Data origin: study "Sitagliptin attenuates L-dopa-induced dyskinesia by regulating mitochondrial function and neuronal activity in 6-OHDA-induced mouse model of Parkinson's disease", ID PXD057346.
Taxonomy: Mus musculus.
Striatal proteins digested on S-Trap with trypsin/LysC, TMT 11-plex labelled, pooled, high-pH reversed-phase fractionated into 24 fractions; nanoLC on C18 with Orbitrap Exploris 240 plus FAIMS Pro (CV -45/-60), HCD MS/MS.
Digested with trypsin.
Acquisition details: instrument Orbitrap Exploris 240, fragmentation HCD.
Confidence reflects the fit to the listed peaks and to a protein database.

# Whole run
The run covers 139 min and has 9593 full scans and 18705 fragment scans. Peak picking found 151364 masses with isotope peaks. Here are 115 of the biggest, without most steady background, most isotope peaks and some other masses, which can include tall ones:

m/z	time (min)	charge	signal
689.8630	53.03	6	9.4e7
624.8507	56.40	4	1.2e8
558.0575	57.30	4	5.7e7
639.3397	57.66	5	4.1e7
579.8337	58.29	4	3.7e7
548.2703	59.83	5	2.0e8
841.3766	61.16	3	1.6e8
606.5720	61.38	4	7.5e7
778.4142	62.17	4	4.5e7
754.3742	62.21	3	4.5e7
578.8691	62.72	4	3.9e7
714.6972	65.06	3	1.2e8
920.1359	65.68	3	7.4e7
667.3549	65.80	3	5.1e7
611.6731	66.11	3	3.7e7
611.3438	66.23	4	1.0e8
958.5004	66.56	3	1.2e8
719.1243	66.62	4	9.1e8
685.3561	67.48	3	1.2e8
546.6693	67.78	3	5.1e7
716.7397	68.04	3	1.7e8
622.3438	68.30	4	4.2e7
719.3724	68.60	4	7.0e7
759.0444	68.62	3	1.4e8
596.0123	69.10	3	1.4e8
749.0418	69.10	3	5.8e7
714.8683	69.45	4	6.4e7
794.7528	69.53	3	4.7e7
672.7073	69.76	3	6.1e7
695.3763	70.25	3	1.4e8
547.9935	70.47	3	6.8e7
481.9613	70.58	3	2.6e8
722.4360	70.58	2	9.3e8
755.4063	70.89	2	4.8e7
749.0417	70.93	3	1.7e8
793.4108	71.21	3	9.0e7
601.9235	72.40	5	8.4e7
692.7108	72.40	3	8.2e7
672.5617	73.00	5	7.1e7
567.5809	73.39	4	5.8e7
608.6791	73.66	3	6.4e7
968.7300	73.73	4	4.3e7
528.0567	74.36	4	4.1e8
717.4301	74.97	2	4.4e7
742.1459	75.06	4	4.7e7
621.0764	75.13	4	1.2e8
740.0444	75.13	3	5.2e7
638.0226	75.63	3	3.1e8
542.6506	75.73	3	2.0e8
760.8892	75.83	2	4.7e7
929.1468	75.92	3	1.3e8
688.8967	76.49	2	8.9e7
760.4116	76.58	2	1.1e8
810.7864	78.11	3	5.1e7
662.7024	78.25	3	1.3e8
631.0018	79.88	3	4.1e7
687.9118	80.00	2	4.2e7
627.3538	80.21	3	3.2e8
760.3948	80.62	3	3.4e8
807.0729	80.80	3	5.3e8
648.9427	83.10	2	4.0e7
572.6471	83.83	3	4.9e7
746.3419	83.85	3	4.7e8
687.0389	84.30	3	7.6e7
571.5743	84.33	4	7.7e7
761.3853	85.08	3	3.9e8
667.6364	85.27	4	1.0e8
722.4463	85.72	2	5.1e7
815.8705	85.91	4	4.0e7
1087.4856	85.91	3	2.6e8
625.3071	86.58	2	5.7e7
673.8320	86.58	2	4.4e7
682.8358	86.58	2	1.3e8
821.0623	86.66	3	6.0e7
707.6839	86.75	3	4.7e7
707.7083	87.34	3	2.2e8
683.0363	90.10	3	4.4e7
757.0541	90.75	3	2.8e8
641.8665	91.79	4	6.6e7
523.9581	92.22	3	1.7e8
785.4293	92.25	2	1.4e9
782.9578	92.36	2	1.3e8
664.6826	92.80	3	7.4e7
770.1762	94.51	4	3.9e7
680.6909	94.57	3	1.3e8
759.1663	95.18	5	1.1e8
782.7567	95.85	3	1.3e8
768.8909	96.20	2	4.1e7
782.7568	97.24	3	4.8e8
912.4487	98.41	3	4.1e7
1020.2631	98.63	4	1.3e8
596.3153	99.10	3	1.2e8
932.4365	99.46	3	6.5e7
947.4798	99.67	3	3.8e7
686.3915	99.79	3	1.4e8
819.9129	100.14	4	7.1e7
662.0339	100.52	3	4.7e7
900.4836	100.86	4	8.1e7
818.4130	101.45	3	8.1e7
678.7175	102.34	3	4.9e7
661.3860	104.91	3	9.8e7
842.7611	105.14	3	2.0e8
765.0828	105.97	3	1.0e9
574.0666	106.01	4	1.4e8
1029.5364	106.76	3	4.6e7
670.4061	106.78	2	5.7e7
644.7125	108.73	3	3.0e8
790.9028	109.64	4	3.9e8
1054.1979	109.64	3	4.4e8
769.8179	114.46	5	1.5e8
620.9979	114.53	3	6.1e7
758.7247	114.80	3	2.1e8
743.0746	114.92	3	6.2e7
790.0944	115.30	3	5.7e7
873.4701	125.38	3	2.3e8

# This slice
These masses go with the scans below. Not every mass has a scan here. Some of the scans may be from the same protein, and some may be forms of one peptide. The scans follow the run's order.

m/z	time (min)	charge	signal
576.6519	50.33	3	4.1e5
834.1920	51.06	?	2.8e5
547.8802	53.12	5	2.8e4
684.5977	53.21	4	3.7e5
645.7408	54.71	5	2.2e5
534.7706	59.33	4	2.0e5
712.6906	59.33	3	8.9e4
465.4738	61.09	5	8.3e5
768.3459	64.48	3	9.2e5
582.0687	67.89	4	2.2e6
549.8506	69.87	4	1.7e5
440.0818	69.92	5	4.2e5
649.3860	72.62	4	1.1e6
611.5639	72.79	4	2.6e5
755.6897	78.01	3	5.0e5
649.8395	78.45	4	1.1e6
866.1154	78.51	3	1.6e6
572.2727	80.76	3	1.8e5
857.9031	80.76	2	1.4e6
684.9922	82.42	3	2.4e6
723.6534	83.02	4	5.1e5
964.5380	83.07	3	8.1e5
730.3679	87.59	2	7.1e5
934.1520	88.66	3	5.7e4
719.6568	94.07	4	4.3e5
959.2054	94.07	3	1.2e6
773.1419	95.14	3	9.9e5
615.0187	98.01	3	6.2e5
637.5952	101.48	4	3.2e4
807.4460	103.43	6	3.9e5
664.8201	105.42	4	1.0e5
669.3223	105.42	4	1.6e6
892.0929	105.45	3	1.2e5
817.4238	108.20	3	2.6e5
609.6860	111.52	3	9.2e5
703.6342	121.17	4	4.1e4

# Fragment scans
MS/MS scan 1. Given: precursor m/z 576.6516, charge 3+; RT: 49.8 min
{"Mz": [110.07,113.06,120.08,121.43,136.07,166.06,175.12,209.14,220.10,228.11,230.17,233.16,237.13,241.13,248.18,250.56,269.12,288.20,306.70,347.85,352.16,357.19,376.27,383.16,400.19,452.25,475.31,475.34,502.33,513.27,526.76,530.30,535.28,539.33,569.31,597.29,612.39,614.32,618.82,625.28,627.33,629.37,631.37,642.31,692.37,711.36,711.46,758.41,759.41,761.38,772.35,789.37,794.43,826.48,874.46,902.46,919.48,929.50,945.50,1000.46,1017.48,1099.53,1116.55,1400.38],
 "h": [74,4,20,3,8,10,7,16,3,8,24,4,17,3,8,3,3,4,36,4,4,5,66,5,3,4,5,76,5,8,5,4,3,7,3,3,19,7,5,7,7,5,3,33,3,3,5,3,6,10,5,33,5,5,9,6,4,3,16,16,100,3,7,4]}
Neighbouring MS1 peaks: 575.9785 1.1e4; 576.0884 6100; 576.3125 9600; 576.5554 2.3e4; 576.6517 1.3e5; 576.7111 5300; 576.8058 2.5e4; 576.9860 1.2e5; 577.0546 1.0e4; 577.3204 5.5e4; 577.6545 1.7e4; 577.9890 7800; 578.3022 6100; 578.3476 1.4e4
Peak identities:
376.27	y1 +K[TMT6plex]
475.34	y2 +V
612.39	y3 +H
306.70	y3^2
711.46	y4 +V
826.48	y5 +D
400.19	b3 +REN
513.27	b4 +L
642.31	b5 +E
789.37	b6 +F
902.46	b7 +I
1017.48	b8 +D
1116.55	b9 +V
269.12	b2-17
383.16	b3-17
625.28	b5-17
772.35	b6-17
1000.46	b8-17
1099.53	b9-17
614.32	a5
761.38	a6
874.46	a7
209.14	int(VH-28)
237.13	int(VH)
352.16	int(DVH)
110.07	Imm-H
120.08	Imm-F
230.17	tag ion
Peptide: RENLEFIDVHVK[TMT6plex], probability 99%

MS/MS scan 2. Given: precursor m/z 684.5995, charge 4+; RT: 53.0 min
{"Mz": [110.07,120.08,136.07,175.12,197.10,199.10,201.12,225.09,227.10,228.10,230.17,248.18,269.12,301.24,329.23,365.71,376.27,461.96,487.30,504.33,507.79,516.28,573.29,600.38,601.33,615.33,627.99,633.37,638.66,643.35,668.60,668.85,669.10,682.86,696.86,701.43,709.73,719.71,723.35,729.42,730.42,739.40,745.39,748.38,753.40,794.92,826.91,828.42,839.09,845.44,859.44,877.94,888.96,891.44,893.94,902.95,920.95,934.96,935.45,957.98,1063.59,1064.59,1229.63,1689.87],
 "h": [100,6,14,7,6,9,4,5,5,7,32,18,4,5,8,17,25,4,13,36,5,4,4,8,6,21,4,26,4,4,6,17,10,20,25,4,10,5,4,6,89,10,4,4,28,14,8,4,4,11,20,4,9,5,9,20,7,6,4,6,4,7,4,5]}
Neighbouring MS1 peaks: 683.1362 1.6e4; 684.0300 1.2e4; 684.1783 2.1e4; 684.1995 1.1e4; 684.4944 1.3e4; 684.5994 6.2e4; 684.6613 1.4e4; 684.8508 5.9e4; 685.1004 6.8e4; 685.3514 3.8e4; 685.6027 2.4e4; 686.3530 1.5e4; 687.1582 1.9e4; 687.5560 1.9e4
Peak identities:
376.27	y1 +K[TMT6plex]
504.33	y2 +Q
633.37	y3 +E
730.42	y4 +P
365.71	y4^2
329.23	b1 +[TMT6plex]-V
487.30	b3 +SA
600.38	b4 +L
729.42	b5 +E
507.79	b7^2 +RE
615.33	b9^2 +SQ
696.86	b10^2 +Y
753.40	b11^2 +L
826.91	b12^2 +M[Oxidation]
891.44	b13^2 +E
301.24	a1
668.60	precursor-64^4
197.10	int(SH-28)
199.10	int(PE-28)
225.09	int(SH)
227.10	int(PE)
110.07	Imm-H
136.07	Imm-Y
230.17	tag ion
668.85	precursor-64^4 isotope
669.10	precursor-64^4 2nd isotope
Peptide: [TMT6plex]-VSALERESQYLM[Oxidation]ESHPEQK[TMT6plex], probability 99%

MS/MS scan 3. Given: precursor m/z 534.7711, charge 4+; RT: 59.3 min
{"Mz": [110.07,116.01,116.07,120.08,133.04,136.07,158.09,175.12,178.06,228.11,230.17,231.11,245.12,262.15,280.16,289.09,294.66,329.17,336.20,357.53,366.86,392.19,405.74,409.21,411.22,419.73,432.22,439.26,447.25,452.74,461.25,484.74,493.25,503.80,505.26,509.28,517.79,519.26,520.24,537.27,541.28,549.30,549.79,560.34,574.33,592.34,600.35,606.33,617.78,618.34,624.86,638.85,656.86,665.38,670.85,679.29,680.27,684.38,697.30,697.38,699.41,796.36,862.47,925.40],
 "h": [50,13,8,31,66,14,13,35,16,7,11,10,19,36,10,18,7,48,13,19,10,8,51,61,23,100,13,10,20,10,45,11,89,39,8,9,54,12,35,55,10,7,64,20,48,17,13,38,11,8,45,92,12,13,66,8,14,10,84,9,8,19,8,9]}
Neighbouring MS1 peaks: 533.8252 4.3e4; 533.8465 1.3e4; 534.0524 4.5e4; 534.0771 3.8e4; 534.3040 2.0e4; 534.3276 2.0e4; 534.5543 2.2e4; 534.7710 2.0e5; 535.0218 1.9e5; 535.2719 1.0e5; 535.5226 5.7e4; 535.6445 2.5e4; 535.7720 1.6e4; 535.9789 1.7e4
Peak identities:
175.12	y1 +R
262.15	y2 +S
409.21	y3 +F
537.27	y4 +Q
697.30	y5 +C[Carbamidomethyl]
796.36	y6 +V
925.40	y7 +E
432.22	b2 +[TMT6plex]-SD
294.66	b3^2 +R
419.73	b5^2 +LH
280.16	b5^3
493.25	b6^2 +M[Oxidation]
329.17	b6^3
549.79	b7^2 +L
366.86	b7^3
606.33	b8^2 +L
670.85	b9^2 +E
158.09	y1-17
245.12	y2-17
392.19	y3-17
519.26	y4-18
520.24	y4-17
679.29	y5-18
680.27	y5-17
684.38	b4-17
411.22	b5-17^2
484.74	b6-17^2
541.28	b7-17^2
289.09	int(C[Carbamidomethyl]Q)
110.07	Imm-H
120.08	Imm-F
133.04	Imm-C(cam)
230.17	tag ion
Peptide: [TMT6plex]-SDRLHM[Oxidation]LLEVC[Carbamidomethyl]QFSR, probability 99%

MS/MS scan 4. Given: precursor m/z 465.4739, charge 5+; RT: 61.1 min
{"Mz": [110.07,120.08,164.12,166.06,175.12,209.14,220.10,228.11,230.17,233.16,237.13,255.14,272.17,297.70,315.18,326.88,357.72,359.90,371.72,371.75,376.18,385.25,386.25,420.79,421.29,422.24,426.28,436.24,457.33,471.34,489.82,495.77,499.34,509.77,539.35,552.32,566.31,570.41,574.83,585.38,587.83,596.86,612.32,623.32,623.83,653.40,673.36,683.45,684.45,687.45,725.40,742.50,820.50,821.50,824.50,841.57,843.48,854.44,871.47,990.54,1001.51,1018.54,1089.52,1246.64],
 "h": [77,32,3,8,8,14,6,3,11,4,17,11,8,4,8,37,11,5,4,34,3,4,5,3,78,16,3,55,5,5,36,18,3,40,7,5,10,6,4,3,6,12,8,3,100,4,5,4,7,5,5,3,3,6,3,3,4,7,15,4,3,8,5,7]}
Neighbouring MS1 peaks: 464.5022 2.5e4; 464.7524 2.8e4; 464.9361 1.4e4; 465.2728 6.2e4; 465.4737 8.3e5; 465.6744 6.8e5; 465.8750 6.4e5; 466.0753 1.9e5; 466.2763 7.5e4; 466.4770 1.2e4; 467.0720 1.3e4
Peak identities:
175.12	y1 +R
272.17	y2 +P
385.25	y3 +L
742.50	y4 +K[TMT6plex]
371.75	y4^2
841.57	y5 +V
421.29	y5^2
489.82	y6^2 +H
326.88	y6^3
539.35	y7^2 +V
359.90	y7^3
596.86	y8^2 +D
653.40	y9^2 +I
315.18	b3^2 +[TMT6plex]-REN
371.72	b4^2 +L
871.47	b5 +E
436.24	b5^2
1018.54	b6 +F
509.77	b6^2
566.31	b7^2 +I
1246.64	b8 +D
623.83	b8^2
673.36	b9^2 +V
255.14	y2-17
612.32	b3-17
725.40	b4-17
854.44	b5-17
1001.51	b6-17
843.48	a5
990.54	a6
209.14	int(VH-28)
237.13	int(VH)
376.18	int(FID)
457.33	int(VK[TMT6plex])
471.34	int(K[TMT6plex]L)
570.41	int(VK[TMT6plex]L)
110.07	Imm-H
120.08	Imm-F
230.17	tag ion
Peptide: [TMT6plex]-RENLEFIDVHVK[TMT6plex]LPR, probability 99%

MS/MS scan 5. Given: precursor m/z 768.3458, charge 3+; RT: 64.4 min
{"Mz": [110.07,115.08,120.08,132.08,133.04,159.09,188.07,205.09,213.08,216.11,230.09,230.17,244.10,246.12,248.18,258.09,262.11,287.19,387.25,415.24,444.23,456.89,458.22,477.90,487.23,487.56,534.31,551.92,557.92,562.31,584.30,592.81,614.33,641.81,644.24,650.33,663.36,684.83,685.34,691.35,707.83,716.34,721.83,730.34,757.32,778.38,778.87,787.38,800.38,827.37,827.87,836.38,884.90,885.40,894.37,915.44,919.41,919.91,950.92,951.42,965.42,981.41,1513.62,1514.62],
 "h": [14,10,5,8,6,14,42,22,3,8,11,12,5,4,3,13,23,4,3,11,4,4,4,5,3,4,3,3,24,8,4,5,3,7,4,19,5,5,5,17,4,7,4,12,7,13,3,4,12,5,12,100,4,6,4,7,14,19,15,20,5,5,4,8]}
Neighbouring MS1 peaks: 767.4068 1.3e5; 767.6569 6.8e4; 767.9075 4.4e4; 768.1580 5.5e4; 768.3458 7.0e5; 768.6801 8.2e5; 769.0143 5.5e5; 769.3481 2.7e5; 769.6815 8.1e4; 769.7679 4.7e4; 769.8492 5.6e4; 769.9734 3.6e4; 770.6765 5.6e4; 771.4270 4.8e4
Peak identities:
205.09	y1 +W
262.11	y2 +G
287.19	b1 +[TMT6plex]-G
415.24	b2 +Q
562.31	b3 +F
691.35	b4 +E
778.38	b5 +S
915.44	b6 +H
458.22	b6^2
592.81	b8^2 +LR
650.33	b9^2 +D
730.34	b10^2 +C[Carbamidomethyl]
778.87	b11^2 +P
836.38	b12^2 +D
884.90	b13^2 +P
244.10	y2-18
584.30	b8-17^2
641.81	b9-17^2
721.83	b10-17^2
827.37	b12-18^2
827.87	b12-17^2
387.25	a2
534.31	a3
663.36	a4
213.08	int(PD)
230.09	int(C[Carbamidomethyl]P-28)
258.09	int(C[Carbamidomethyl]P)
110.07	Imm-H
120.08	Imm-F
133.04	Imm-C(cam)
159.09	Imm-W
230.17	tag ion
885.40	b13^2 isotope
Peptide: [TMT6plex]-GQFESHLRDC[Carbamidomethyl]PDPC[Carbamidomethyl]IGW, probability 99%

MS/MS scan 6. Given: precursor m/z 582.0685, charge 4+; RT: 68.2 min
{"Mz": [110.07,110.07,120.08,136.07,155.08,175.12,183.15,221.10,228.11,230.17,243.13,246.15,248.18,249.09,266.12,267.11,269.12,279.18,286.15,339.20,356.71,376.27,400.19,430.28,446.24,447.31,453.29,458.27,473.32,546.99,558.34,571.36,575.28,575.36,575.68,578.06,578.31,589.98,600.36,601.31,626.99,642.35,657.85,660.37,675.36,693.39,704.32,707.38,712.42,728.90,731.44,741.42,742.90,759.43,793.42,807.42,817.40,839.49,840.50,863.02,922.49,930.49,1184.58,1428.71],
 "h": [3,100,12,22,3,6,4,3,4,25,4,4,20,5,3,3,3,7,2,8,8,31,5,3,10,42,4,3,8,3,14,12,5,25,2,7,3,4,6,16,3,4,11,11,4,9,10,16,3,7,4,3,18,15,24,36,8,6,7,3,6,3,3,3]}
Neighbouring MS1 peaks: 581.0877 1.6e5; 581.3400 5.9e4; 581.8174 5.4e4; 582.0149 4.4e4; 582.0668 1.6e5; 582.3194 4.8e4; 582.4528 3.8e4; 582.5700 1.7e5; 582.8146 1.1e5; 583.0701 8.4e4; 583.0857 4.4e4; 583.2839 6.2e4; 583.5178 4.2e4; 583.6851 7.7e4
Peak identities:
376.27	y1 +K[TMT6plex]
447.31	y2 +A
575.36	y3 +Q
712.42	y4 +H
356.71	y4^2
446.24	b2 +[TMT6plex]-TD
575.28	b3 +E
704.32	b4 +E
817.40	b5 +L
930.49	b6 +L
601.31	b8^2 +RD
657.85	b9^2 +L
707.38	b10^2 +V
742.90	b11^2 +A
807.42	b12^2 +E
626.99	b14^3 +HQ
430.28	y2-17
558.34	y3-17
1184.58	b8-17
243.13	int(EL)
249.09	int(EH-18)
266.12	int(HQ)
267.11	int(EH)
110.07	Imm-H
230.17	tag ion
Peptide: [TMT6plex]-TDEELLRDLVAEHQAK[TMT6plex], probability 99%

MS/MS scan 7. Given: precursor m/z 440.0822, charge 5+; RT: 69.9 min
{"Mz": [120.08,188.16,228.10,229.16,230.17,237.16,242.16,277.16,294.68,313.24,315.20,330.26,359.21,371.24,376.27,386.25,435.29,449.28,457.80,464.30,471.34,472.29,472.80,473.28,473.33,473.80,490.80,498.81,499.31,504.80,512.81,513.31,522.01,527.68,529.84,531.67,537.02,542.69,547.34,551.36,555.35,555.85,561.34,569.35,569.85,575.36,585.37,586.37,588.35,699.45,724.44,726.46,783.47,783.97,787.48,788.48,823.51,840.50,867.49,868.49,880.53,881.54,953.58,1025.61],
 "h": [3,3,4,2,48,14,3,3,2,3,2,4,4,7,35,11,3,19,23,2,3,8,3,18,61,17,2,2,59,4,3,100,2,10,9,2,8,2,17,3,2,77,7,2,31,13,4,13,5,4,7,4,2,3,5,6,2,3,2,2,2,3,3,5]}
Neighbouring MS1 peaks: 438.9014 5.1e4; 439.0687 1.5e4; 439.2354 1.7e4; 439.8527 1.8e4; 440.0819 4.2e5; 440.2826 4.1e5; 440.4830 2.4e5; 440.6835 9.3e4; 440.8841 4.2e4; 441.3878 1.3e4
Peak identities:
376.27	y1 +K[TMT6plex]
473.33	y2 +P
237.16	y2^2
588.35	y3 +D
294.68	y3^2
529.84	y5^2 +LK[TMT6plex]
359.21	b1 +[TMT6plex]-E
472.29	b2 +L
585.37	b3 +L
371.24	b4^2 +R
449.28	b6^2 +VG
1025.61	b7 +Q
513.31	b7^2
569.85	b8^2 +L
537.02	b10^3 +LK[TMT6plex]
575.36	b11^3 +D
464.30	y4-18^2
724.44	b4-17
823.51	b5-17
880.53	b6-17
504.80	b7-17^2
561.34	b8-17^2
471.34	int(LK[TMT6plex])
473.28	int(K[TMT6plex]D)
586.37	int(LK[TMT6plex]D)
699.45	int(LLK[TMT6plex]D)
230.17	tag ion
881.54	b6-17 isotope
Peptide: [TMT6plex]-ELLRVGQLLK[TMT6plex]DPK[TMT6plex], probability 99%

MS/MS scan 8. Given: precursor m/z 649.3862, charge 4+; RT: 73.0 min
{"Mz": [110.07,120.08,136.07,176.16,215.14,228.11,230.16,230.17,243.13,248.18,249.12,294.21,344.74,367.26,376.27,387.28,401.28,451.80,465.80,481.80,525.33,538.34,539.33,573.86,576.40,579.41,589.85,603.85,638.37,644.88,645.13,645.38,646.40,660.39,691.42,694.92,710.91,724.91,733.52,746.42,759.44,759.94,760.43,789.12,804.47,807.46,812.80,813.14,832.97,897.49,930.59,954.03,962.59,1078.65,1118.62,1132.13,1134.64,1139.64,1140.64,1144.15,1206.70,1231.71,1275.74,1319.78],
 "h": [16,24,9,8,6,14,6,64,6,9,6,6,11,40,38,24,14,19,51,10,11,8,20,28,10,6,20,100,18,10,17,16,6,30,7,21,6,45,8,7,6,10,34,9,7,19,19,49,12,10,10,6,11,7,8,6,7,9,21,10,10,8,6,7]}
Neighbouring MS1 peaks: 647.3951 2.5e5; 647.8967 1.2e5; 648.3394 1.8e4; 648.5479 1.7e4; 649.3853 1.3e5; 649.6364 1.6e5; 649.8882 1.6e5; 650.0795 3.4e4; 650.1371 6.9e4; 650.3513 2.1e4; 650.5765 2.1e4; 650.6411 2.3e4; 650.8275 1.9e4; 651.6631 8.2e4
Peak identities:
376.27	y1 +K[TMT6plex]
733.52	y2 +K[TMT6plex]
367.26	y2^2
962.59	y4 +ND
481.80	y4^2
538.34	y5^2 +L
573.86	y6^2 +A
638.37	y7^2 +E
694.92	y8^2 +L
759.44	y9^2 +E
832.97	y10^2 +F
897.49	y11^2 +E
954.03	y12^2 +L
294.21	b1^2 +[TMT6plex]-K[TMT6plex]
344.74	b2^2 +T
401.28	b3^2 +L
930.59	b4 +E
465.80	b4^2
539.33	b5^2 +F
1206.70	b6 +E
603.85	b6^2
1319.78	b7 +L
660.39	b7^2
724.91	b8^2 +E
760.43	b9^2 +A
644.88	precursor-18^4
645.13	precursor-17^4
215.14	int(TL)
243.13	int(LE)
120.08	Imm-F
230.17	tag ion
645.38	precursor-17^4 isotope
759.94	y9^2 isotope
Peptide: [TMT6plex]-K[TMT6plex]TLEFELEALNDK[TMT6plex]K[TMT6plex], probability 99%

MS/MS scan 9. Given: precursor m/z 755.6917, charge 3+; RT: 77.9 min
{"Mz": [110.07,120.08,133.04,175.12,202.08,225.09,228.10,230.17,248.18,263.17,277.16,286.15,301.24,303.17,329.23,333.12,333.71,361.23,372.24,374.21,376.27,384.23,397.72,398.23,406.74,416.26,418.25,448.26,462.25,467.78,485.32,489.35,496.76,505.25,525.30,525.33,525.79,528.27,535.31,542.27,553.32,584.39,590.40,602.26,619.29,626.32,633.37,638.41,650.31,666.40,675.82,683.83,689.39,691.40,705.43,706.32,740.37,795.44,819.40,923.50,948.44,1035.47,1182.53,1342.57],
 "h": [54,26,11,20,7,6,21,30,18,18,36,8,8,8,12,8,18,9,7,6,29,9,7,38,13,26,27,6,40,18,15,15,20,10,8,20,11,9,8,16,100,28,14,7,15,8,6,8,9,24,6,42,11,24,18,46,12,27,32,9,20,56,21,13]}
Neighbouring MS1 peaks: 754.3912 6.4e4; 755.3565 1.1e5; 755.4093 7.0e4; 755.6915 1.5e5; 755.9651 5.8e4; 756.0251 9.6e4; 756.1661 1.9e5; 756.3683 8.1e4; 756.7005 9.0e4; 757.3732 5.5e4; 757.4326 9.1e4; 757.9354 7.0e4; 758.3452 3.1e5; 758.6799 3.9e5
Peak identities:
175.12	y1 +R
303.17	y3 +AG
374.21	y4 +A
505.25	y5 +M
619.29	y6 +N
706.32	y7 +S
819.40	y8 +L
948.44	y9 +E
1035.47	y10 +S
1182.53	y11 +F
1342.57	y12 +C[Carbamidomethyl]
329.23	b1 +[TMT6plex]-V
416.26	b2 +S
553.32	b3 +H
277.16	b3^2
666.40	b4 +L
333.71	b4^2
795.44	b5 +E
398.23	b5^2
923.50	b6 +Q
462.25	b6^2
542.27	b7^2 +C[Carbamidomethyl]
286.15	y3-17
602.26	y6-17
535.31	b3-18
650.31	b9-18^2
301.24	a1
525.33	a3
638.41	a4
202.08	int(SN)
225.09	int(SH)
333.12	int(SNM)
110.07	Imm-H
120.08	Imm-F
133.04	Imm-C(cam)
230.17	tag ion
Peptide: [TMT6plex]-VSHLEQC[Carbamidomethyl]FSELSNMAAGR, probability 99%

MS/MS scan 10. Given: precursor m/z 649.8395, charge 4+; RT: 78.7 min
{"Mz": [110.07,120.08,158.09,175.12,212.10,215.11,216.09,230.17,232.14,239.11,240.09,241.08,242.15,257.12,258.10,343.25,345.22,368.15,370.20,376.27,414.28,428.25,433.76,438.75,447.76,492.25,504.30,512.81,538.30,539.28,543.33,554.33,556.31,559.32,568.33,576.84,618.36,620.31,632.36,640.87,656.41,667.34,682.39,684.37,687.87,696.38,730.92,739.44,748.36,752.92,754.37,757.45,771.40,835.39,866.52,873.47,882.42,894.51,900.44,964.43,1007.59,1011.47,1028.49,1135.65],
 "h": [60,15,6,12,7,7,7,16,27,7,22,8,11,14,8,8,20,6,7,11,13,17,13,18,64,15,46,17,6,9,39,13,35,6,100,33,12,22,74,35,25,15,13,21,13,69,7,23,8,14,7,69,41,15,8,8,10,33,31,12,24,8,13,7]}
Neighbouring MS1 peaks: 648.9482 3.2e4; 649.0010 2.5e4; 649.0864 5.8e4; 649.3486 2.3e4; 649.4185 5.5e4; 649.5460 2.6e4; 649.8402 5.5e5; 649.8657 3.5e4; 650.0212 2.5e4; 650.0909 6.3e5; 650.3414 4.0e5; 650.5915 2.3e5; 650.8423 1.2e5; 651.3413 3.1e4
Peak identities:
175.12	y1 +R
232.14	y2 +G
345.22	y3 +L
492.25	y4 +M[Oxidation]
620.31	y5 +Q
748.36	y6 +Q
835.39	y7 +S
964.43	y8 +E
343.25	b1 +[TMT6plex]-I
414.28	b2 +A
543.33	b3 +E
656.41	b4 +I
757.45	b5 +T
894.51	b6 +H
447.76	b6^2
1007.59	b7 +L
504.30	b7^2
1135.65	b8 +Q
568.33	b8^2
632.36	b9^2 +Q
696.38	b10^2 +Q
752.92	b11^2 +L
158.09	y1-17
215.11	y2-17
428.25	y4-64
556.31	y5-64
684.37	y6-64
771.40	y7-64
900.44	y8-64
1028.49	y9-64
739.44	b5-18
438.75	b6-18^2
559.32	b8-18^2
687.87	b10-17^2
866.52	a6
216.09	int(SQ)
239.11	int(TH)
240.09	int(QE-18)
242.15	int(LQ)
257.12	int(QQ)
258.10	int(QE)
370.20	int(LQQ)
110.07	Imm-H
230.17	tag ion
Peptide: [TMT6plex]-IAEITHLQQQLQESQQM[Oxidation]LGR, probability 99%

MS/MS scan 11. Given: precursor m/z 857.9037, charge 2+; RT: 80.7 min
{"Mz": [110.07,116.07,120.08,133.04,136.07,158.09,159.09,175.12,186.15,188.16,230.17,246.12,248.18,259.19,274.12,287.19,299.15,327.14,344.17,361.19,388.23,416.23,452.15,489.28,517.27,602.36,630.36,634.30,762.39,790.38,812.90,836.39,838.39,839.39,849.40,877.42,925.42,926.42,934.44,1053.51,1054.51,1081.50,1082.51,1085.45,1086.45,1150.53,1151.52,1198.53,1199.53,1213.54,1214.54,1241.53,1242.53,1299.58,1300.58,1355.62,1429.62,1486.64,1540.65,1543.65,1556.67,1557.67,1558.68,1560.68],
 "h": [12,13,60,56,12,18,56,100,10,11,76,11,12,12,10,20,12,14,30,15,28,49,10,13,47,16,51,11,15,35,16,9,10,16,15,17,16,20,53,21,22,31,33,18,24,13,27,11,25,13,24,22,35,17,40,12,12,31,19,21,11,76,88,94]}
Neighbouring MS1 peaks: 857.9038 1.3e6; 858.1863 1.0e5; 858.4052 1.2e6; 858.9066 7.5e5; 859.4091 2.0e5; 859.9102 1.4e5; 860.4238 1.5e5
Peak identities:
175.12	y1 +R
361.19	y2 +W
634.30	y4 +C[Carbamidomethyl]L
838.39	y6 +GF
925.42	y7 +S
1085.45	y8 +C[Carbamidomethyl]
1198.53	y9 +L
1299.58	y10 +T
287.19	b1 +[TMT6plex]-G
416.23	b2 +E
517.27	b3 +T
630.36	b4 +L
790.38	b5 +C[Carbamidomethyl]
877.42	b6 +S
934.44	b7 +G
1081.50	b8 +F
1241.53	b9 +C[Carbamidomethyl]
158.09	y1-17
344.17	y2-17
259.19	a1
388.23	a2
489.28	a3
602.36	a4
762.39	a5
1053.51	a8
1213.54	a9
246.12	int(LC[Carbamidomethyl]-28)
274.12	int(LC[Carbamidomethyl])
452.15	int(C[Carbamidomethyl]SGF)
120.08	Imm-F
133.04	Imm-C(cam)
159.09	Imm-W
230.17	tag ion
1054.51	a8 isotope
1082.51	b8 isotope
1086.45	y8 isotope
Peptide: [TMT6plex]-GETLC[Carbamidomethyl]SGFC[Carbamidomethyl]LWR, probability 99%

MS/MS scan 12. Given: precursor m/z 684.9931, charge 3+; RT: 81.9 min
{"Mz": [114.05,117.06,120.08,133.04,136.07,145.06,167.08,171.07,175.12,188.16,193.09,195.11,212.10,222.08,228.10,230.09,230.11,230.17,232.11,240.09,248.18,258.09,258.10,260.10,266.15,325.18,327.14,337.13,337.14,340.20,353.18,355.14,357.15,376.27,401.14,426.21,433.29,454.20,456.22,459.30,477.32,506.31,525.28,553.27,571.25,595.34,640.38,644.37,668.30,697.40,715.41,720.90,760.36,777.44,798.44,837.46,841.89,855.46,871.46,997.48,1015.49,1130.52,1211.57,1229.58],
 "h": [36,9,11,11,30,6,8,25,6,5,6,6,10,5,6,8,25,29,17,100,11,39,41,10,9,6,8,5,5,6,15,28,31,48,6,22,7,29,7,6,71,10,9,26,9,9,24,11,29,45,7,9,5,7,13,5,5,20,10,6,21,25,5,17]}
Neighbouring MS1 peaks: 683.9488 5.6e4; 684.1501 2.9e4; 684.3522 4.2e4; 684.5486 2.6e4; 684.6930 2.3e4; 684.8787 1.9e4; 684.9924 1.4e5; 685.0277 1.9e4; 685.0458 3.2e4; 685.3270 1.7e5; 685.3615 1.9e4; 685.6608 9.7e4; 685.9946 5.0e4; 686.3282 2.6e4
Peak identities:
376.27	y1 +K[TMT6plex]
477.32	y2 +T
640.38	y3 +Y
697.40	y4 +G
798.44	y5 +T
855.46	y6 +G
1015.49	y7 +C[Carbamidomethyl]
1130.52	y8 +D
1229.58	y9 +V
841.89	y13^2
114.05	b1 +[Acetyl]-A
171.07	b2 +G
258.10	b3 +S
459.30	y2-18
340.20	y4-18^2
837.46	y6-18
997.48	y7-18
1211.57	y9-18
240.09	b3-18
353.18	b4-18
230.11	a3
117.06	int(GS-28)
145.06	int(GS)
195.11	int(PP)
230.09	int(PC[Carbamidomethyl]-28)
232.11	int(C[Carbamidomethyl]V-28)
258.09	int(PC[Carbamidomethyl])
260.10	int(C[Carbamidomethyl]V)
355.14	int(PPC[Carbamidomethyl])
357.15	int(PC[Carbamidomethyl]V)
454.20	int(PPC[Carbamidomethyl]V)
456.22	int(PC[Carbamidomethyl]VV)
553.27	int(PPC[Carbamidomethyl]VV)
571.25	int(PC[Carbamidomethyl]VVD)
668.30	int(PPC[Carbamidomethyl]VVD)
133.04	Imm-C(cam)
136.07	Imm-Y
230.17	tag ion
Peptide: [Acetyl]-AGSLPPC[Carbamidomethyl]VVDC[Carbamidomethyl]GTGYTK[TMT6plex], probability 99%

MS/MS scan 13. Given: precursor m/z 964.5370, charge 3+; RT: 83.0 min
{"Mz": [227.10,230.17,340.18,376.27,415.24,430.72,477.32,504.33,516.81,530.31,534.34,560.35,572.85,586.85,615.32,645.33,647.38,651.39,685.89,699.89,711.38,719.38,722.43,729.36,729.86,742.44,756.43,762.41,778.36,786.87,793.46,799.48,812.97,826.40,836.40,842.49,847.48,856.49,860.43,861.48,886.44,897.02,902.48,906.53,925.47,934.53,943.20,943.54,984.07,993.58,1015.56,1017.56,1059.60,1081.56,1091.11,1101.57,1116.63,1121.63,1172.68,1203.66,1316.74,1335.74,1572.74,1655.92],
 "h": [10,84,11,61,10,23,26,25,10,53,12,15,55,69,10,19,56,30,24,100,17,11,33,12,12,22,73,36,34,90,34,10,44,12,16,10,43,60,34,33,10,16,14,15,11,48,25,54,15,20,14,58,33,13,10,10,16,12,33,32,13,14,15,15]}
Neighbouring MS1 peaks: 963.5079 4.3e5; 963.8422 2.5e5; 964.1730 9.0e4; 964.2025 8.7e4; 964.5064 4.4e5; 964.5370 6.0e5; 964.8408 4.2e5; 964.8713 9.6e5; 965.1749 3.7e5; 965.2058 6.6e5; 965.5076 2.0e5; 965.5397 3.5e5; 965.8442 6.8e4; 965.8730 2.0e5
Peak identities:
376.27	y1 +K[TMT6plex]
477.32	y2 +T
711.38	y4 +SM[Oxidation]
826.40	y5 +D
925.47	y6 +V
1081.56	y8 +GV
415.24	b2 +[TMT6plex]-GQ
645.33	b4 +TE
1059.60	b6 +GK[TMT6plex]
530.31	b6^2
1172.68	b7 +I
586.85	b7^2
699.89	b9^2 +PE
756.43	b10^2 +L
812.97	b11^2 +L
856.49	b12^2 +S
934.53	b14^2 +VG
984.07	b15^2 +V
1091.11	b17^2 +VD
560.35	y3-64
647.38	y4-64
762.41	y5-64
1017.56	y8-64
1116.63	y9-64
1203.66	y10-64
1316.74	y11-64
1655.92	y14-64
847.48	b12-18^2
897.02	b13-18^2
943.20	precursor-64^3
227.10	int(PE)
340.18	int(IPE)
230.17	tag ion
943.54	precursor-64^3 isotope
Peptide: [TMT6plex]-GQTEGK[TMT6plex]IPELLSVGVVDSM[Oxidation]TK[TMT6plex], probability 99%

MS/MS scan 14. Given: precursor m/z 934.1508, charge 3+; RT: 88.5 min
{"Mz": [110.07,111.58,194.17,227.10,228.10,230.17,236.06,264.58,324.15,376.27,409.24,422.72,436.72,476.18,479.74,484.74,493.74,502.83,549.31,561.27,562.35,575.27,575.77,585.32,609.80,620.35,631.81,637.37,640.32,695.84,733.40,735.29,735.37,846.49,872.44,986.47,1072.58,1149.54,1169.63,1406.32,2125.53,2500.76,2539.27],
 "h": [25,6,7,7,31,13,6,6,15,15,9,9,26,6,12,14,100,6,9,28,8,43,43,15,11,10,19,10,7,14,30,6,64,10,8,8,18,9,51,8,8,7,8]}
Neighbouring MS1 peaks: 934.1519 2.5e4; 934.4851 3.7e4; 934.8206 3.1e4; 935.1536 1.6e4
Peak identities:
376.27	y1 +K[TMT6plex]
562.35	y2 +W
733.40	y4 +GN
846.49	y5 +I
1072.58	y7 +PE
1169.63	y8 +P
585.32	y8^2
549.31	b3 +[TMT6plex]-TFA
620.35	b4 +A
735.37	b5 +D
872.44	b6 +H
436.72	b6^2
986.47	b7 +N
493.74	b7^2
1149.54	b8 +Y
575.27	b8^2
631.81	b9^2 +L
695.84	b10^2 +Q
484.74	b7-18^2
227.10	int(PE)
324.15	int(PPE)
110.07	Imm-H
230.17	tag ion
575.77	b8^2 isotope
Peptide: [TMT6plex]-TFAADHNYLQQLPPEIGNWK[TMT6plex], probability 99%

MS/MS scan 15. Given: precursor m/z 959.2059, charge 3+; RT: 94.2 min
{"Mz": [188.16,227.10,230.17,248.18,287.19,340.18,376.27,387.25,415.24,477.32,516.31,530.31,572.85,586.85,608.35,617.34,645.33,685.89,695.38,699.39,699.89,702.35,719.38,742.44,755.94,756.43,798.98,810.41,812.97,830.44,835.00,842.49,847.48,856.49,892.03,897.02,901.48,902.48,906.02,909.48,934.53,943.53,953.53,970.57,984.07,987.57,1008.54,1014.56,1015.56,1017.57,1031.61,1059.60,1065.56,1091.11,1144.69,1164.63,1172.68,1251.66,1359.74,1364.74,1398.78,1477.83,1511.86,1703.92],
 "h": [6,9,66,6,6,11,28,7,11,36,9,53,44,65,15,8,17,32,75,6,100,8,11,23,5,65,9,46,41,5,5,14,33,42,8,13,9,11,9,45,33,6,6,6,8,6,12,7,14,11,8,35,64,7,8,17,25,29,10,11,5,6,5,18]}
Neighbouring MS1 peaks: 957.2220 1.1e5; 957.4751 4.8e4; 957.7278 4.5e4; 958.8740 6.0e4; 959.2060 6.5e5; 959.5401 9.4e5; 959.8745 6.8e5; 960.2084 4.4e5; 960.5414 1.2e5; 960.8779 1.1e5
Relative to scan 13, this peptide measures about 15.99 Da lighter. The peaks in common include scan 13's b10^2, b11^2, b12^2, b14^2, b15^2, b17^2, y1 and y2. Shifted by that mass: scan 13's y4 to 695.38, y5 to 810.41, y6 to 909.48, y8 to 1065.56.
Peak identities:
376.27	y1 +K[TMT6plex]
477.32	y2 +T
608.35	y3 +M
695.38	y4 +S
810.41	y5 +D
909.48	y6 +V
1008.54	y7 +V
1065.56	y8 +G
1164.63	y9 +V
1251.66	y10 +S
1364.74	y11 +L
1477.83	y12 +L
1703.92	y14 +PE
287.19	b1 +[TMT6plex]-G
415.24	b2 +Q
645.33	b4 +TE
702.35	b5 +G
1059.60	b6 +K[TMT6plex]
530.31	b6^2
1172.68	b7 +I
586.85	b7^2
1398.78	b9 +PE
699.89	b9^2
1511.86	b10 +L
756.43	b10^2
812.97	b11^2 +L
856.49	b12^2 +S
906.02	b13^2 +V
934.53	b14^2 +G
984.07	b15^2 +V
1091.11	b17^2 +VD
617.34	y10-18^2
847.48	b12-18^2
897.02	b13-18^2
387.25	a2
1031.61	a6
1144.69	a7
953.53	precursor-17^3
227.10	int(PE)
340.18	int(IPE)
230.17	tag ion
Peptide: [TMT6plex]-GQTEGK[TMT6plex]IPELLSVGVVDSMTK[TMT6plex], probability 99%

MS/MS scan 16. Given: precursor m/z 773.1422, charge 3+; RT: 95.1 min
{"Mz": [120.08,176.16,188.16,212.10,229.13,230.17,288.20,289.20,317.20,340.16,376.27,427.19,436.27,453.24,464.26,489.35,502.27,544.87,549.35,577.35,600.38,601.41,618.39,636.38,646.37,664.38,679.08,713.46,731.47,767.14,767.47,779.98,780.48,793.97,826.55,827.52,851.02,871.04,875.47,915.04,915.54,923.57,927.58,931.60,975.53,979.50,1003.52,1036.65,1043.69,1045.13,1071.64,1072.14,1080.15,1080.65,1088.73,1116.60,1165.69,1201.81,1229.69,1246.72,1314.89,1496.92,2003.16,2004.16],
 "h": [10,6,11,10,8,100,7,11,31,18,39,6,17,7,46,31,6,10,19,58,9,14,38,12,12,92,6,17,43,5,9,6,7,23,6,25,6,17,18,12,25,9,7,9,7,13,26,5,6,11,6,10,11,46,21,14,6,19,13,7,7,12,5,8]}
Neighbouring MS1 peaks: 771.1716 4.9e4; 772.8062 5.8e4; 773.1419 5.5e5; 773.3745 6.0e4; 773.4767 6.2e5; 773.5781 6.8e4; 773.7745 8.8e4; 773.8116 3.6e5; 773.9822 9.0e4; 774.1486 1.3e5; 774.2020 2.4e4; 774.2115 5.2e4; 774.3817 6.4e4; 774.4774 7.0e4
Peak identities:
376.27	y1 +K[TMT6plex]
489.35	y2 +I
618.39	y3 +E
731.47	y4 +L
1088.73	y5 +K[TMT6plex]
544.87	y5^2
1201.81	y6 +L
601.41	y6^2
1314.89	y7 +I
827.52	y10^2 +PNQ
871.04	y11^2 +S
927.58	y12^2 +L
317.20	b1 +[TMT6plex]-S
464.26	b2 +F
577.35	b3 +L
664.38	b4 +S
875.47	b6 +PN
1003.52	b7 +Q
1116.60	b8 +I
1229.69	b9 +L
793.97	b10^2 +K[TMT6plex]
915.04	b12^2 +LE
600.38	y3-18
713.46	y4-18
646.37	b4-18
289.20	a1
436.27	a2
549.35	a3
636.38	a4
975.53	a7
767.14	precursor-18^3
767.47	precursor-17^3
212.10	int(PN)
340.16	int(PNQ)
427.19	int(SPNQ)
453.24	int(PNQI)
923.57	int(PNQILK[TMT6plex])
120.08	Imm-F
230.17	tag ion
915.54	b12^2 isotope
Peptide: [TMT6plex]-SFLSPNQILK[TMT6plex]LEIK[TMT6plex], probability 99%

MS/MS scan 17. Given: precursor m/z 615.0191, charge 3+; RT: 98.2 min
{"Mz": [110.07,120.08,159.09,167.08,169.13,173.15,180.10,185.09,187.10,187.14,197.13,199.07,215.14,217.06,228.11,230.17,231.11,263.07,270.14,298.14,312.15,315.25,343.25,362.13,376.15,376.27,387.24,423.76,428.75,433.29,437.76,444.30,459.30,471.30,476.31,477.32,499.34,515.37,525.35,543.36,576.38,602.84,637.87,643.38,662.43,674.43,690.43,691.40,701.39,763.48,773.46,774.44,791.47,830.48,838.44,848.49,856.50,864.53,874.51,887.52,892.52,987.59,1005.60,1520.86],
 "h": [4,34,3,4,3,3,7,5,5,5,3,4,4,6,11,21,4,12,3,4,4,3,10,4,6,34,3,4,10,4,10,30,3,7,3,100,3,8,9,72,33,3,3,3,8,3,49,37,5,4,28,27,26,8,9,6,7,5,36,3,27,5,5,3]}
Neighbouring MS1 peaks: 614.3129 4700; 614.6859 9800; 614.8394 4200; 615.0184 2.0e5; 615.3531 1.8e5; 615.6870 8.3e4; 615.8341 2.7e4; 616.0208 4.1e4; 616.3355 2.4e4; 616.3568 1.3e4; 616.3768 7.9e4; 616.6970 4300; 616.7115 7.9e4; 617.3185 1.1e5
Peak identities:
376.27	y1 +K[TMT6plex]
477.32	y2 +T
576.38	y3 +V
691.40	y4 +D
838.44	y5 +M[Oxidation]
343.25	b1 +[TMT6plex]-L
444.30	b2 +T
543.36	b3 +V
690.43	b4 +F
791.47	b5 +T
892.52	b6 +T
1005.60	b7 +L
459.30	y2-18
774.44	y5-64
887.52	y6-64
525.35	b3-18
773.46	b5-18
874.51	b6-18
987.59	b7-18
315.25	a1
515.37	a3
662.43	a4
763.48	a5
864.53	a6
187.14	int(TL-28)
197.13	int(TL-18)
215.14	int(TL)
263.07	int(M[Oxidation]D)
362.13	int(M[Oxidation]DV)
376.15	int(LM[Oxidation]D)
120.08	Imm-F
230.17	tag ion
Peptide: [TMT6plex]-LTVFTTLM[Oxidation]DVTK[TMT6plex], probability 99%

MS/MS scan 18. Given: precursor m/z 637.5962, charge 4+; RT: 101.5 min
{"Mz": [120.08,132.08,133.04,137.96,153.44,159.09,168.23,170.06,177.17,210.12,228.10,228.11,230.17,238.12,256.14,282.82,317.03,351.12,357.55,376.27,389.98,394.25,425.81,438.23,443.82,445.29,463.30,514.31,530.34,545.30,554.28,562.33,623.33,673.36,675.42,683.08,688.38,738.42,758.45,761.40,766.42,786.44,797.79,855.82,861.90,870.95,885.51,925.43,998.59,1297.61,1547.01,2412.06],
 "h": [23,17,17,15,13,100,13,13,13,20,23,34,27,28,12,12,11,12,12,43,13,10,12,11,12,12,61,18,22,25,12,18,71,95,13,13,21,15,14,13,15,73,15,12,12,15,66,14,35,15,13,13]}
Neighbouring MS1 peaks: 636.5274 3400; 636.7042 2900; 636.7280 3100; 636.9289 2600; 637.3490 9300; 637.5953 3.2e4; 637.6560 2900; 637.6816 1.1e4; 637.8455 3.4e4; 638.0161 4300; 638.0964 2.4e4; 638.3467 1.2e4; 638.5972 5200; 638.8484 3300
Peak identities:
376.27	y1 +K[TMT6plex]
463.30	y2 +S
623.33	y3 +C[Carbamidomethyl]
545.30	b3 +[TMT6plex]-VSE
673.36	b4 +Q
786.44	b5 +I
885.51	b6 +V
998.59	b7 +I
445.29	y2-18
758.45	a5
133.04	Imm-C(cam)
159.09	Imm-W
230.17	tag ion
Peptide: [TMT6plex]-VSEQIVIGTPGTVLDWC[Carbamidomethyl]SK[TMT6plex], probability 90%

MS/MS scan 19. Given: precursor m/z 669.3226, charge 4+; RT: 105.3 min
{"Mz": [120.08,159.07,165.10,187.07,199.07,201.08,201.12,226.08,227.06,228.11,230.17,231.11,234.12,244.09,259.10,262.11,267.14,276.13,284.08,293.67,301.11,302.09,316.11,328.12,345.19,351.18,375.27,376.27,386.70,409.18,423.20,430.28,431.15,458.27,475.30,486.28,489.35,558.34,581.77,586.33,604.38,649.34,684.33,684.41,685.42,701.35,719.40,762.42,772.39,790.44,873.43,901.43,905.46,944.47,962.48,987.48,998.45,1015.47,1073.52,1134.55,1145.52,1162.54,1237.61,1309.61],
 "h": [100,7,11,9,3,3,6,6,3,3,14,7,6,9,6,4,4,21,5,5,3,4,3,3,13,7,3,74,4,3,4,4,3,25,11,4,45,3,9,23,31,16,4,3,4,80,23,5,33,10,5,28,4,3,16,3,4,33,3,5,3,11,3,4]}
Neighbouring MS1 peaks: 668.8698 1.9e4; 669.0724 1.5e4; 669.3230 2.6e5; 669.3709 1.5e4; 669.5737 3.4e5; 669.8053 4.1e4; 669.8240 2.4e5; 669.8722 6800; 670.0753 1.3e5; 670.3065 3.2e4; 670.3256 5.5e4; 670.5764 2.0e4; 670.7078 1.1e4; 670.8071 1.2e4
Peak identities:
376.27	y1 +K[TMT6plex]
489.35	y2 +L
604.38	y3 +D
719.40	y4 +D
790.44	y5 +A
905.46	y6 +D
962.48	y7 +G
1237.61	y9 +FQ
345.19	b1 +[TMT6plex]-D
458.27	b2 +L
586.33	b3 +Q
701.35	b4 +D
772.39	b5 +A
901.43	b6 +E
1015.47	b7 +N
1162.54	b8 +F
1309.61	b9 +F
944.47	y7-18
684.33	b4-17
998.45	b7-17
1145.52	b8-17
430.28	a2
558.34	a3
873.43	a6
987.48	a7
1134.55	a8
159.07	int(DA-28)
187.07	int(DA)
201.08	int(AE)
234.12	int(NF-28)
244.09	int(QD)
262.11	int(NF)
276.13	int(FQ)
301.11	int(QGD)
302.09	int(DAD)
316.11	int(DAE)
409.18	int(NFF)
423.20	int(FFQ)
120.08	Imm-F
230.17	tag ion
Peptide: [TMT6plex]-DLQDAENFFQFQGDADDLK[TMT6plex], probability 99%

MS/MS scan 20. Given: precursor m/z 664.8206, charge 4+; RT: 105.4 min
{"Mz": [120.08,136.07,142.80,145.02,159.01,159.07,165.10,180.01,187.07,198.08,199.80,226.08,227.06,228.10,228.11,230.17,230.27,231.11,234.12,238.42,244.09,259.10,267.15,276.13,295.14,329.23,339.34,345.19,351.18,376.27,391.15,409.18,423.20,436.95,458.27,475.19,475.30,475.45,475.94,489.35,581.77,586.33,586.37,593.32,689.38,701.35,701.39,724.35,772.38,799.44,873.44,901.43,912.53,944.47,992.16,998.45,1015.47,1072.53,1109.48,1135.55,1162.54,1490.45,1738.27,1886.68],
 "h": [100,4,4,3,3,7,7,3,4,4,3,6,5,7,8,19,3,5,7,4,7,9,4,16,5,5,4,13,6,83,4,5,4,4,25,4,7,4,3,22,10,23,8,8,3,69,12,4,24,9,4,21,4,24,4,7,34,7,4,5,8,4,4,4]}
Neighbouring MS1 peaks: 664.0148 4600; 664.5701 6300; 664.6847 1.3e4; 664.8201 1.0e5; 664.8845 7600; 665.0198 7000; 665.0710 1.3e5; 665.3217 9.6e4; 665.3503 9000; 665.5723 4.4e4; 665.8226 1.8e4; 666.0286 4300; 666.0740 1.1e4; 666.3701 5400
Relative to scan 19, the neutral mass is about 18.01 Da lighter. The peaks in common include that scan's b2, b3, b4, b6, b7, b8, y1 and y2. Moved by the same mass: scan 19's y3 to 586.37, y4 to 701.39, y7 to 944.47.
Peak identities:
376.27	y1 +K[TMT6plex]
489.35	y2 +L
586.37	y3 +D[Dehydrated]
701.39	y4 +D
944.47	y7 +GDA
1072.53	y8 +Q
345.19	b1 +[TMT6plex]-D
458.27	b2 +L
586.33	b3 +Q
701.35	b4 +D
901.43	b6 +AE
1015.47	b7 +N
1162.54	b8 +F
998.45	b7-17
873.44	a6
159.07	int(DA-28)
187.07	int(DA)
244.09	int(QD)
267.15	int(FF-28)
276.13	int(FQ)
295.14	int(FF)
391.15	int(ENF)
409.18	int(NFF)
423.20	int(FFQ)
120.08	Imm-F
230.17	tag ion
Peptide: [TMT6plex]-DLQDAENFFQFQGDADD[Dehydrated]LK[TMT6plex], probability 85%; or [TMT6plex]-DLQDAENFFQFQGDAD[Dehydrated]DLK[TMT6plex], probability 5%

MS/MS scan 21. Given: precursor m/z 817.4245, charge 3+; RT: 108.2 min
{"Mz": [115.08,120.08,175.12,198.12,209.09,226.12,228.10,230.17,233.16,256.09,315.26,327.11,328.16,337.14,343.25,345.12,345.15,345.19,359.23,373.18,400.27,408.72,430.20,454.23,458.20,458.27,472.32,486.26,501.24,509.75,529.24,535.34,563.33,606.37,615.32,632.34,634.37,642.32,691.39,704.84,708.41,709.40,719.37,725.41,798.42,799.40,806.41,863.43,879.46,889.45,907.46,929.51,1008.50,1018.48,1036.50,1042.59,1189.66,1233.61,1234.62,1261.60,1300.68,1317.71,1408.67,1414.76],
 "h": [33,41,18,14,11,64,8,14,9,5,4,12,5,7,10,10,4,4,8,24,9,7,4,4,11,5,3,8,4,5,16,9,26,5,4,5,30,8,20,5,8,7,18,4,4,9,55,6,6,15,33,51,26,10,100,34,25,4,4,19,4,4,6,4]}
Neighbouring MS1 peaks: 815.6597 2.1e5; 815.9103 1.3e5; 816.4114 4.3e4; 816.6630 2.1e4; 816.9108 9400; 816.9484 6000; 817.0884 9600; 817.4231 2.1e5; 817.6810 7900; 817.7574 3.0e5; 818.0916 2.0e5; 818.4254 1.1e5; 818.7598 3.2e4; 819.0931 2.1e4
Peak identities:
175.12	y1 +R
359.23	y3 +AI
472.32	y4 +I
632.34	y5 +C[Carbamidomethyl]
719.37	y6 +S
408.72	y7^2 +P
929.51	y8 +I
1042.59	y9 +I
1189.66	y10 +F
1317.71	y11 +Q
1414.76	y12 +P
343.25	b1 +[TMT6plex]-L
400.27	b2 +G
563.33	b3 +Y
634.37	b4 +A
691.39	b5 +G
806.41	b6 +N[Deamidated]
907.46	b7 +T
1036.50	b8 +E
1261.60	b10 +PQ
1408.67	b11 +F
615.32	y5-17
798.42	y7-18
799.40	y7-17
1300.68	y11-17
889.45	b7-18
1018.48	b8-18
315.26	a1
535.34	a3
606.37	a4
879.46	a7
1008.50	a8
1233.61	a10
198.12	int(PQ-28)
226.12	int(PQ)
327.11	int(PSC[Carbamidomethyl]-18)
345.12	int(PSC[Carbamidomethyl])
345.15	int(C[Carbamidomethyl]IA)
373.18	int(PQF)
458.20	int(IPSC[Carbamidomethyl])
486.26	int(PQFI)
529.24	int(PSC[Carbamidomethyl]IA)
642.32	int(PSC[Carbamidomethyl]IAI)
120.08	Imm-F
230.17	tag ion
1234.62	a10 isotope
Peptide: [TMT6plex]-LGYAGN[Deamidated]TEPQFIIPSC[Carbamidomethyl]IAIR, probability 99%

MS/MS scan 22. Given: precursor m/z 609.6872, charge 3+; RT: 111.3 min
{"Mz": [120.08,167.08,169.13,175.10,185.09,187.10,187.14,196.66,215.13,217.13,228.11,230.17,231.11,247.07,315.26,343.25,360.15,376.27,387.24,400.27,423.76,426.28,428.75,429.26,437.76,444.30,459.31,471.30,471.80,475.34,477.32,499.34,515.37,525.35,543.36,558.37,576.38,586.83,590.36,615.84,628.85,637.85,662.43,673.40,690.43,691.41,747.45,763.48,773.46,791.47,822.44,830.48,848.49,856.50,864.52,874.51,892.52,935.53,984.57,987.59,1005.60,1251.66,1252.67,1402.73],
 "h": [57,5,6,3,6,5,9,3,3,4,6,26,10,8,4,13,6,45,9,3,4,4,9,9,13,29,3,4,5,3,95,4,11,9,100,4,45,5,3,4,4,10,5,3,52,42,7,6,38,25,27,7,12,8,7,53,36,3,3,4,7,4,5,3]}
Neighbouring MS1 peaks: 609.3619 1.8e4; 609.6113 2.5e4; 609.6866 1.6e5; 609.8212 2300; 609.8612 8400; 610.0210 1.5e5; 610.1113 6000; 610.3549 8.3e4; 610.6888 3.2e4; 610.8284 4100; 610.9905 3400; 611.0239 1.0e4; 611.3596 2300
Against scan 17, this peptide measures about 16.00 Da lighter. The peaks in common include that scan's b4, b5, b6, b7, y1, y2, y3 and y4. Shifted by that mass: that scan's y5 to 822.44.
Peak identities:
376.27	y1 +K[TMT6plex]
477.32	y2 +T
576.38	y3 +V
691.41	y4 +D
822.44	y5 +M
935.53	y6 +L
343.25	b1 +[TMT6plex]-L
444.30	b2 +T
543.36	b3 +V
690.43	b4 +F
791.47	b5 +T
892.52	b6 +T
1005.60	b7 +L
1251.66	b9 +MD
459.31	y2-18
558.37	y3-18
673.40	y4-18
426.28	b2-18
525.35	b3-18
773.46	b5-18
874.51	b6-18
987.59	b7-18
315.26	a1
515.37	a3
662.43	a4
763.48	a5
864.52	a6
187.14	int(TL-28)
215.13	int(TL)
247.07	int(MD)
360.15	int(LMD)
120.08	Imm-F
230.17	tag ion
1252.67	b9 isotope
Peptide: [TMT6plex]-LTVFTTLMDVTK[TMT6plex], probability 99%

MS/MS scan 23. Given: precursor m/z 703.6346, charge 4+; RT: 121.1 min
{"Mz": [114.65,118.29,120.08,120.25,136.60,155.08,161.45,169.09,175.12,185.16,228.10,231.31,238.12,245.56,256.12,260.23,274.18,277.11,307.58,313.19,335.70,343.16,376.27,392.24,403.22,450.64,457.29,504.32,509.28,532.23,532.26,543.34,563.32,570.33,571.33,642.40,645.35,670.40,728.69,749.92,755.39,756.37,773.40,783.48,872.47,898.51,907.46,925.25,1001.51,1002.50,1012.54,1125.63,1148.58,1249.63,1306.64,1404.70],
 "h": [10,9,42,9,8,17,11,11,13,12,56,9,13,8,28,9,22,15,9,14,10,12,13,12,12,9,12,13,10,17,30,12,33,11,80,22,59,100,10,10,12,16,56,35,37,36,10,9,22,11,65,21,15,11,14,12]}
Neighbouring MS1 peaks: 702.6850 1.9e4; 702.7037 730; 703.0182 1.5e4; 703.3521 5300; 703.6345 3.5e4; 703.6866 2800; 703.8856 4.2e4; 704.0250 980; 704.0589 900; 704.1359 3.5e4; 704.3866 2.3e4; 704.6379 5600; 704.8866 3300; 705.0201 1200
Peak identities:
175.12	y1 +R
274.18	y2 +V
403.22	y3 +E
532.26	y4 +E
645.35	y5 +I
773.40	y6 +Q
872.47	y7 +V
1001.51	y8 +E
1148.58	y9 +F
1306.64	y11 +GT
457.29	b2 +[TMT6plex]-IN
571.33	b3 +N
670.40	b4 +V
783.48	b5 +I
898.51	b6 +D
1012.54	b7 +N
1125.63	b8 +L
755.39	y6-18
756.37	y6-17
543.34	a3
642.40	a4
155.08	int(PG)
169.09	int(AP)
238.12	int(PGT-18)
256.12	int(PGT)
277.11	int(FE)
343.16	int(IDN)
532.23	int(PGTFE)
120.08	Imm-F
Peptide: [TMT6plex]-INNVIDNLIVAPGTFEVQIEEVR, probability 99%

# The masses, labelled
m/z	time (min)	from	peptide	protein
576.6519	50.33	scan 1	RENLEFIDVHVK[TMT6plex]	Serpinb1a
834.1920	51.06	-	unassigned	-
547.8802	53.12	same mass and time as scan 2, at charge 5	[TMT6plex]-VSALERESQYLM[Oxidation]ESHPEQK[TMT6plex]	Sptb
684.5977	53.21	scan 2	[TMT6plex]-VSALERESQYLM[Oxidation]ESHPEQK[TMT6plex]	Sptb
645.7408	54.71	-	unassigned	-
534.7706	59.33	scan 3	[TMT6plex]-SDRLHM[Oxidation]LLEVC[Carbamidomethyl]QFSR	Sptb
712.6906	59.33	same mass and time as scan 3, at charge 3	[TMT6plex]-SDRLHM[Oxidation]LLEVC[Carbamidomethyl]QFSR	Sptb
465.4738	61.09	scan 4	[TMT6plex]-RENLEFIDVHVK[TMT6plex]LPR	Serpinb1a
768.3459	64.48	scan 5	[TMT6plex]-GQFESHLRDC[Carbamidomethyl]PDPC[Carbamidomethyl]IGW	Asah1
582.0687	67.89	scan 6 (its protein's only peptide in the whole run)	[TMT6plex]-TDEELLRDLVAEHQAK[TMT6plex]	Rpusd2 (rests on one peptide)
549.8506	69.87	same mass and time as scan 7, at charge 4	[TMT6plex]-ELLRVGQLLK[TMT6plex]DPK[TMT6plex]	Atp5po
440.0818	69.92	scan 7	[TMT6plex]-ELLRVGQLLK[TMT6plex]DPK[TMT6plex]	Atp5po
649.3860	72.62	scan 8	[TMT6plex]-K[TMT6plex]TLEFELEALNDK[TMT6plex]K[TMT6plex]	Itsn1
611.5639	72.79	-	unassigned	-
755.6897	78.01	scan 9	[TMT6plex]-VSHLEQC[Carbamidomethyl]FSELSNMAAGR	Sptb
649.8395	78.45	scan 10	[TMT6plex]-IAEITHLQQQLQESQQM[Oxidation]LGR	Itsn1
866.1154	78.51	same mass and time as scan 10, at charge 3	[TMT6plex]-IAEITHLQQQLQESQQM[Oxidation]LGR	Itsn1
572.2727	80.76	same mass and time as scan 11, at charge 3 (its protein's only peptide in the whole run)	[TMT6plex]-GETLC[Carbamidomethyl]SGFC[Carbamidomethyl]LWR	Acot11 (rests on one peptide)
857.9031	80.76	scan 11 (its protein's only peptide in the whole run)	[TMT6plex]-GETLC[Carbamidomethyl]SGFC[Carbamidomethyl]LWR	Acot11 (rests on one peptide)
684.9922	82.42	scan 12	[Acetyl]-AGSLPPC[Carbamidomethyl]VVDC[Carbamidomethyl]GTGYTK[TMT6plex]	Actr3b
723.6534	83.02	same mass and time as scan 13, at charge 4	[TMT6plex]-GQTEGK[TMT6plex]IPELLSVGVVDSM[Oxidation]TK[TMT6plex]	Serpinb1a
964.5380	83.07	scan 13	[TMT6plex]-GQTEGK[TMT6plex]IPELLSVGVVDSM[Oxidation]TK[TMT6plex]	Serpinb1a
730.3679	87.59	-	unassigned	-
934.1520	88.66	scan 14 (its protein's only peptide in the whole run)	[TMT6plex]-TFAADHNYLQQLPPEIGNWK[TMT6plex]	Erbin (rests on one peptide)
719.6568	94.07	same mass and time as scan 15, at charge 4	[TMT6plex]-GQTEGK[TMT6plex]IPELLSVGVVDSMTK[TMT6plex]	Serpinb1a
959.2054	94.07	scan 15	[TMT6plex]-GQTEGK[TMT6plex]IPELLSVGVVDSMTK[TMT6plex]	Serpinb1a
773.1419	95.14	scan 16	[TMT6plex]-SFLSPNQILK[TMT6plex]LEIK[TMT6plex]	Atp5po
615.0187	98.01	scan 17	[TMT6plex]-LTVFTTLM[Oxidation]DVTK[TMT6plex]	Asah1
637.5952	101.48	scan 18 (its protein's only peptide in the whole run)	[TMT6plex]-VSEQIVIGTPGTVLDWC[Carbamidomethyl]SK[TMT6plex]	Ddx19a (rests on one peptide)
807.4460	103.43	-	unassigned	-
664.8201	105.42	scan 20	[TMT6plex]-DLQDAENFFQFQGDADD[Dehydrated]LK[TMT6plex] (site uncertain)	Sptb
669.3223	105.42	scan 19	[TMT6plex]-DLQDAENFFQFQGDADDLK[TMT6plex]	Sptb
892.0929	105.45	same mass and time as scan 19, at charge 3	[TMT6plex]-DLQDAENFFQFQGDADDLK[TMT6plex]	Sptb
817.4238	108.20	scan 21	[TMT6plex]-LGYAGN[Deamidated]TEPQFIIPSC[Carbamidomethyl]IAIR	Actr3b
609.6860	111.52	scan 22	[TMT6plex]-LTVFTTLMDVTK[TMT6plex]	Asah1
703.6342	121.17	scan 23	[TMT6plex]-INNVIDNLIVAPGTFEVQIEEVR	Ilf2

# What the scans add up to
- Scans 1, 4, 13 and 15: 3 peptides of Leukocyte elastase inhibitor A (Serpinb1a, Q9D154). These scans cover residues 138-158 and 261-275 of its 379 residues.
- Scans 2, 3, 9, 19 and 20: 4 peptides of Spectrin beta chain, erythrocytic (Sptb, P15508). These scans cover residues 604-621, 730-748, 1003-1021 and 1993-2007 of its 2128 residues.
- Scans 5, 17 and 22: 2 peptides of Acid ceramidase (Asah1, Q9WV54). These scans cover residues 366-394 of its 394 residues.
- Scans 7 and 16: 2 peptides of ATP synthase peripheral stalk subunit OSCP, mitochondrial (Atp5po, Q9DB20). These scans cover residues 61-73 and 163-176 of its 213 residues.
- Scans 8 and 10: 2 peptides of Intersectin-1 (Itsn1, Q9Z0R4). These scans cover residues 475-488 and 520-539 of its 1714 residues.
- Scans 12 and 21: 2 peptides of Actin-related protein 3B (Actr3b, Q641P0). These scans cover residues 2-38 of its 418 residues.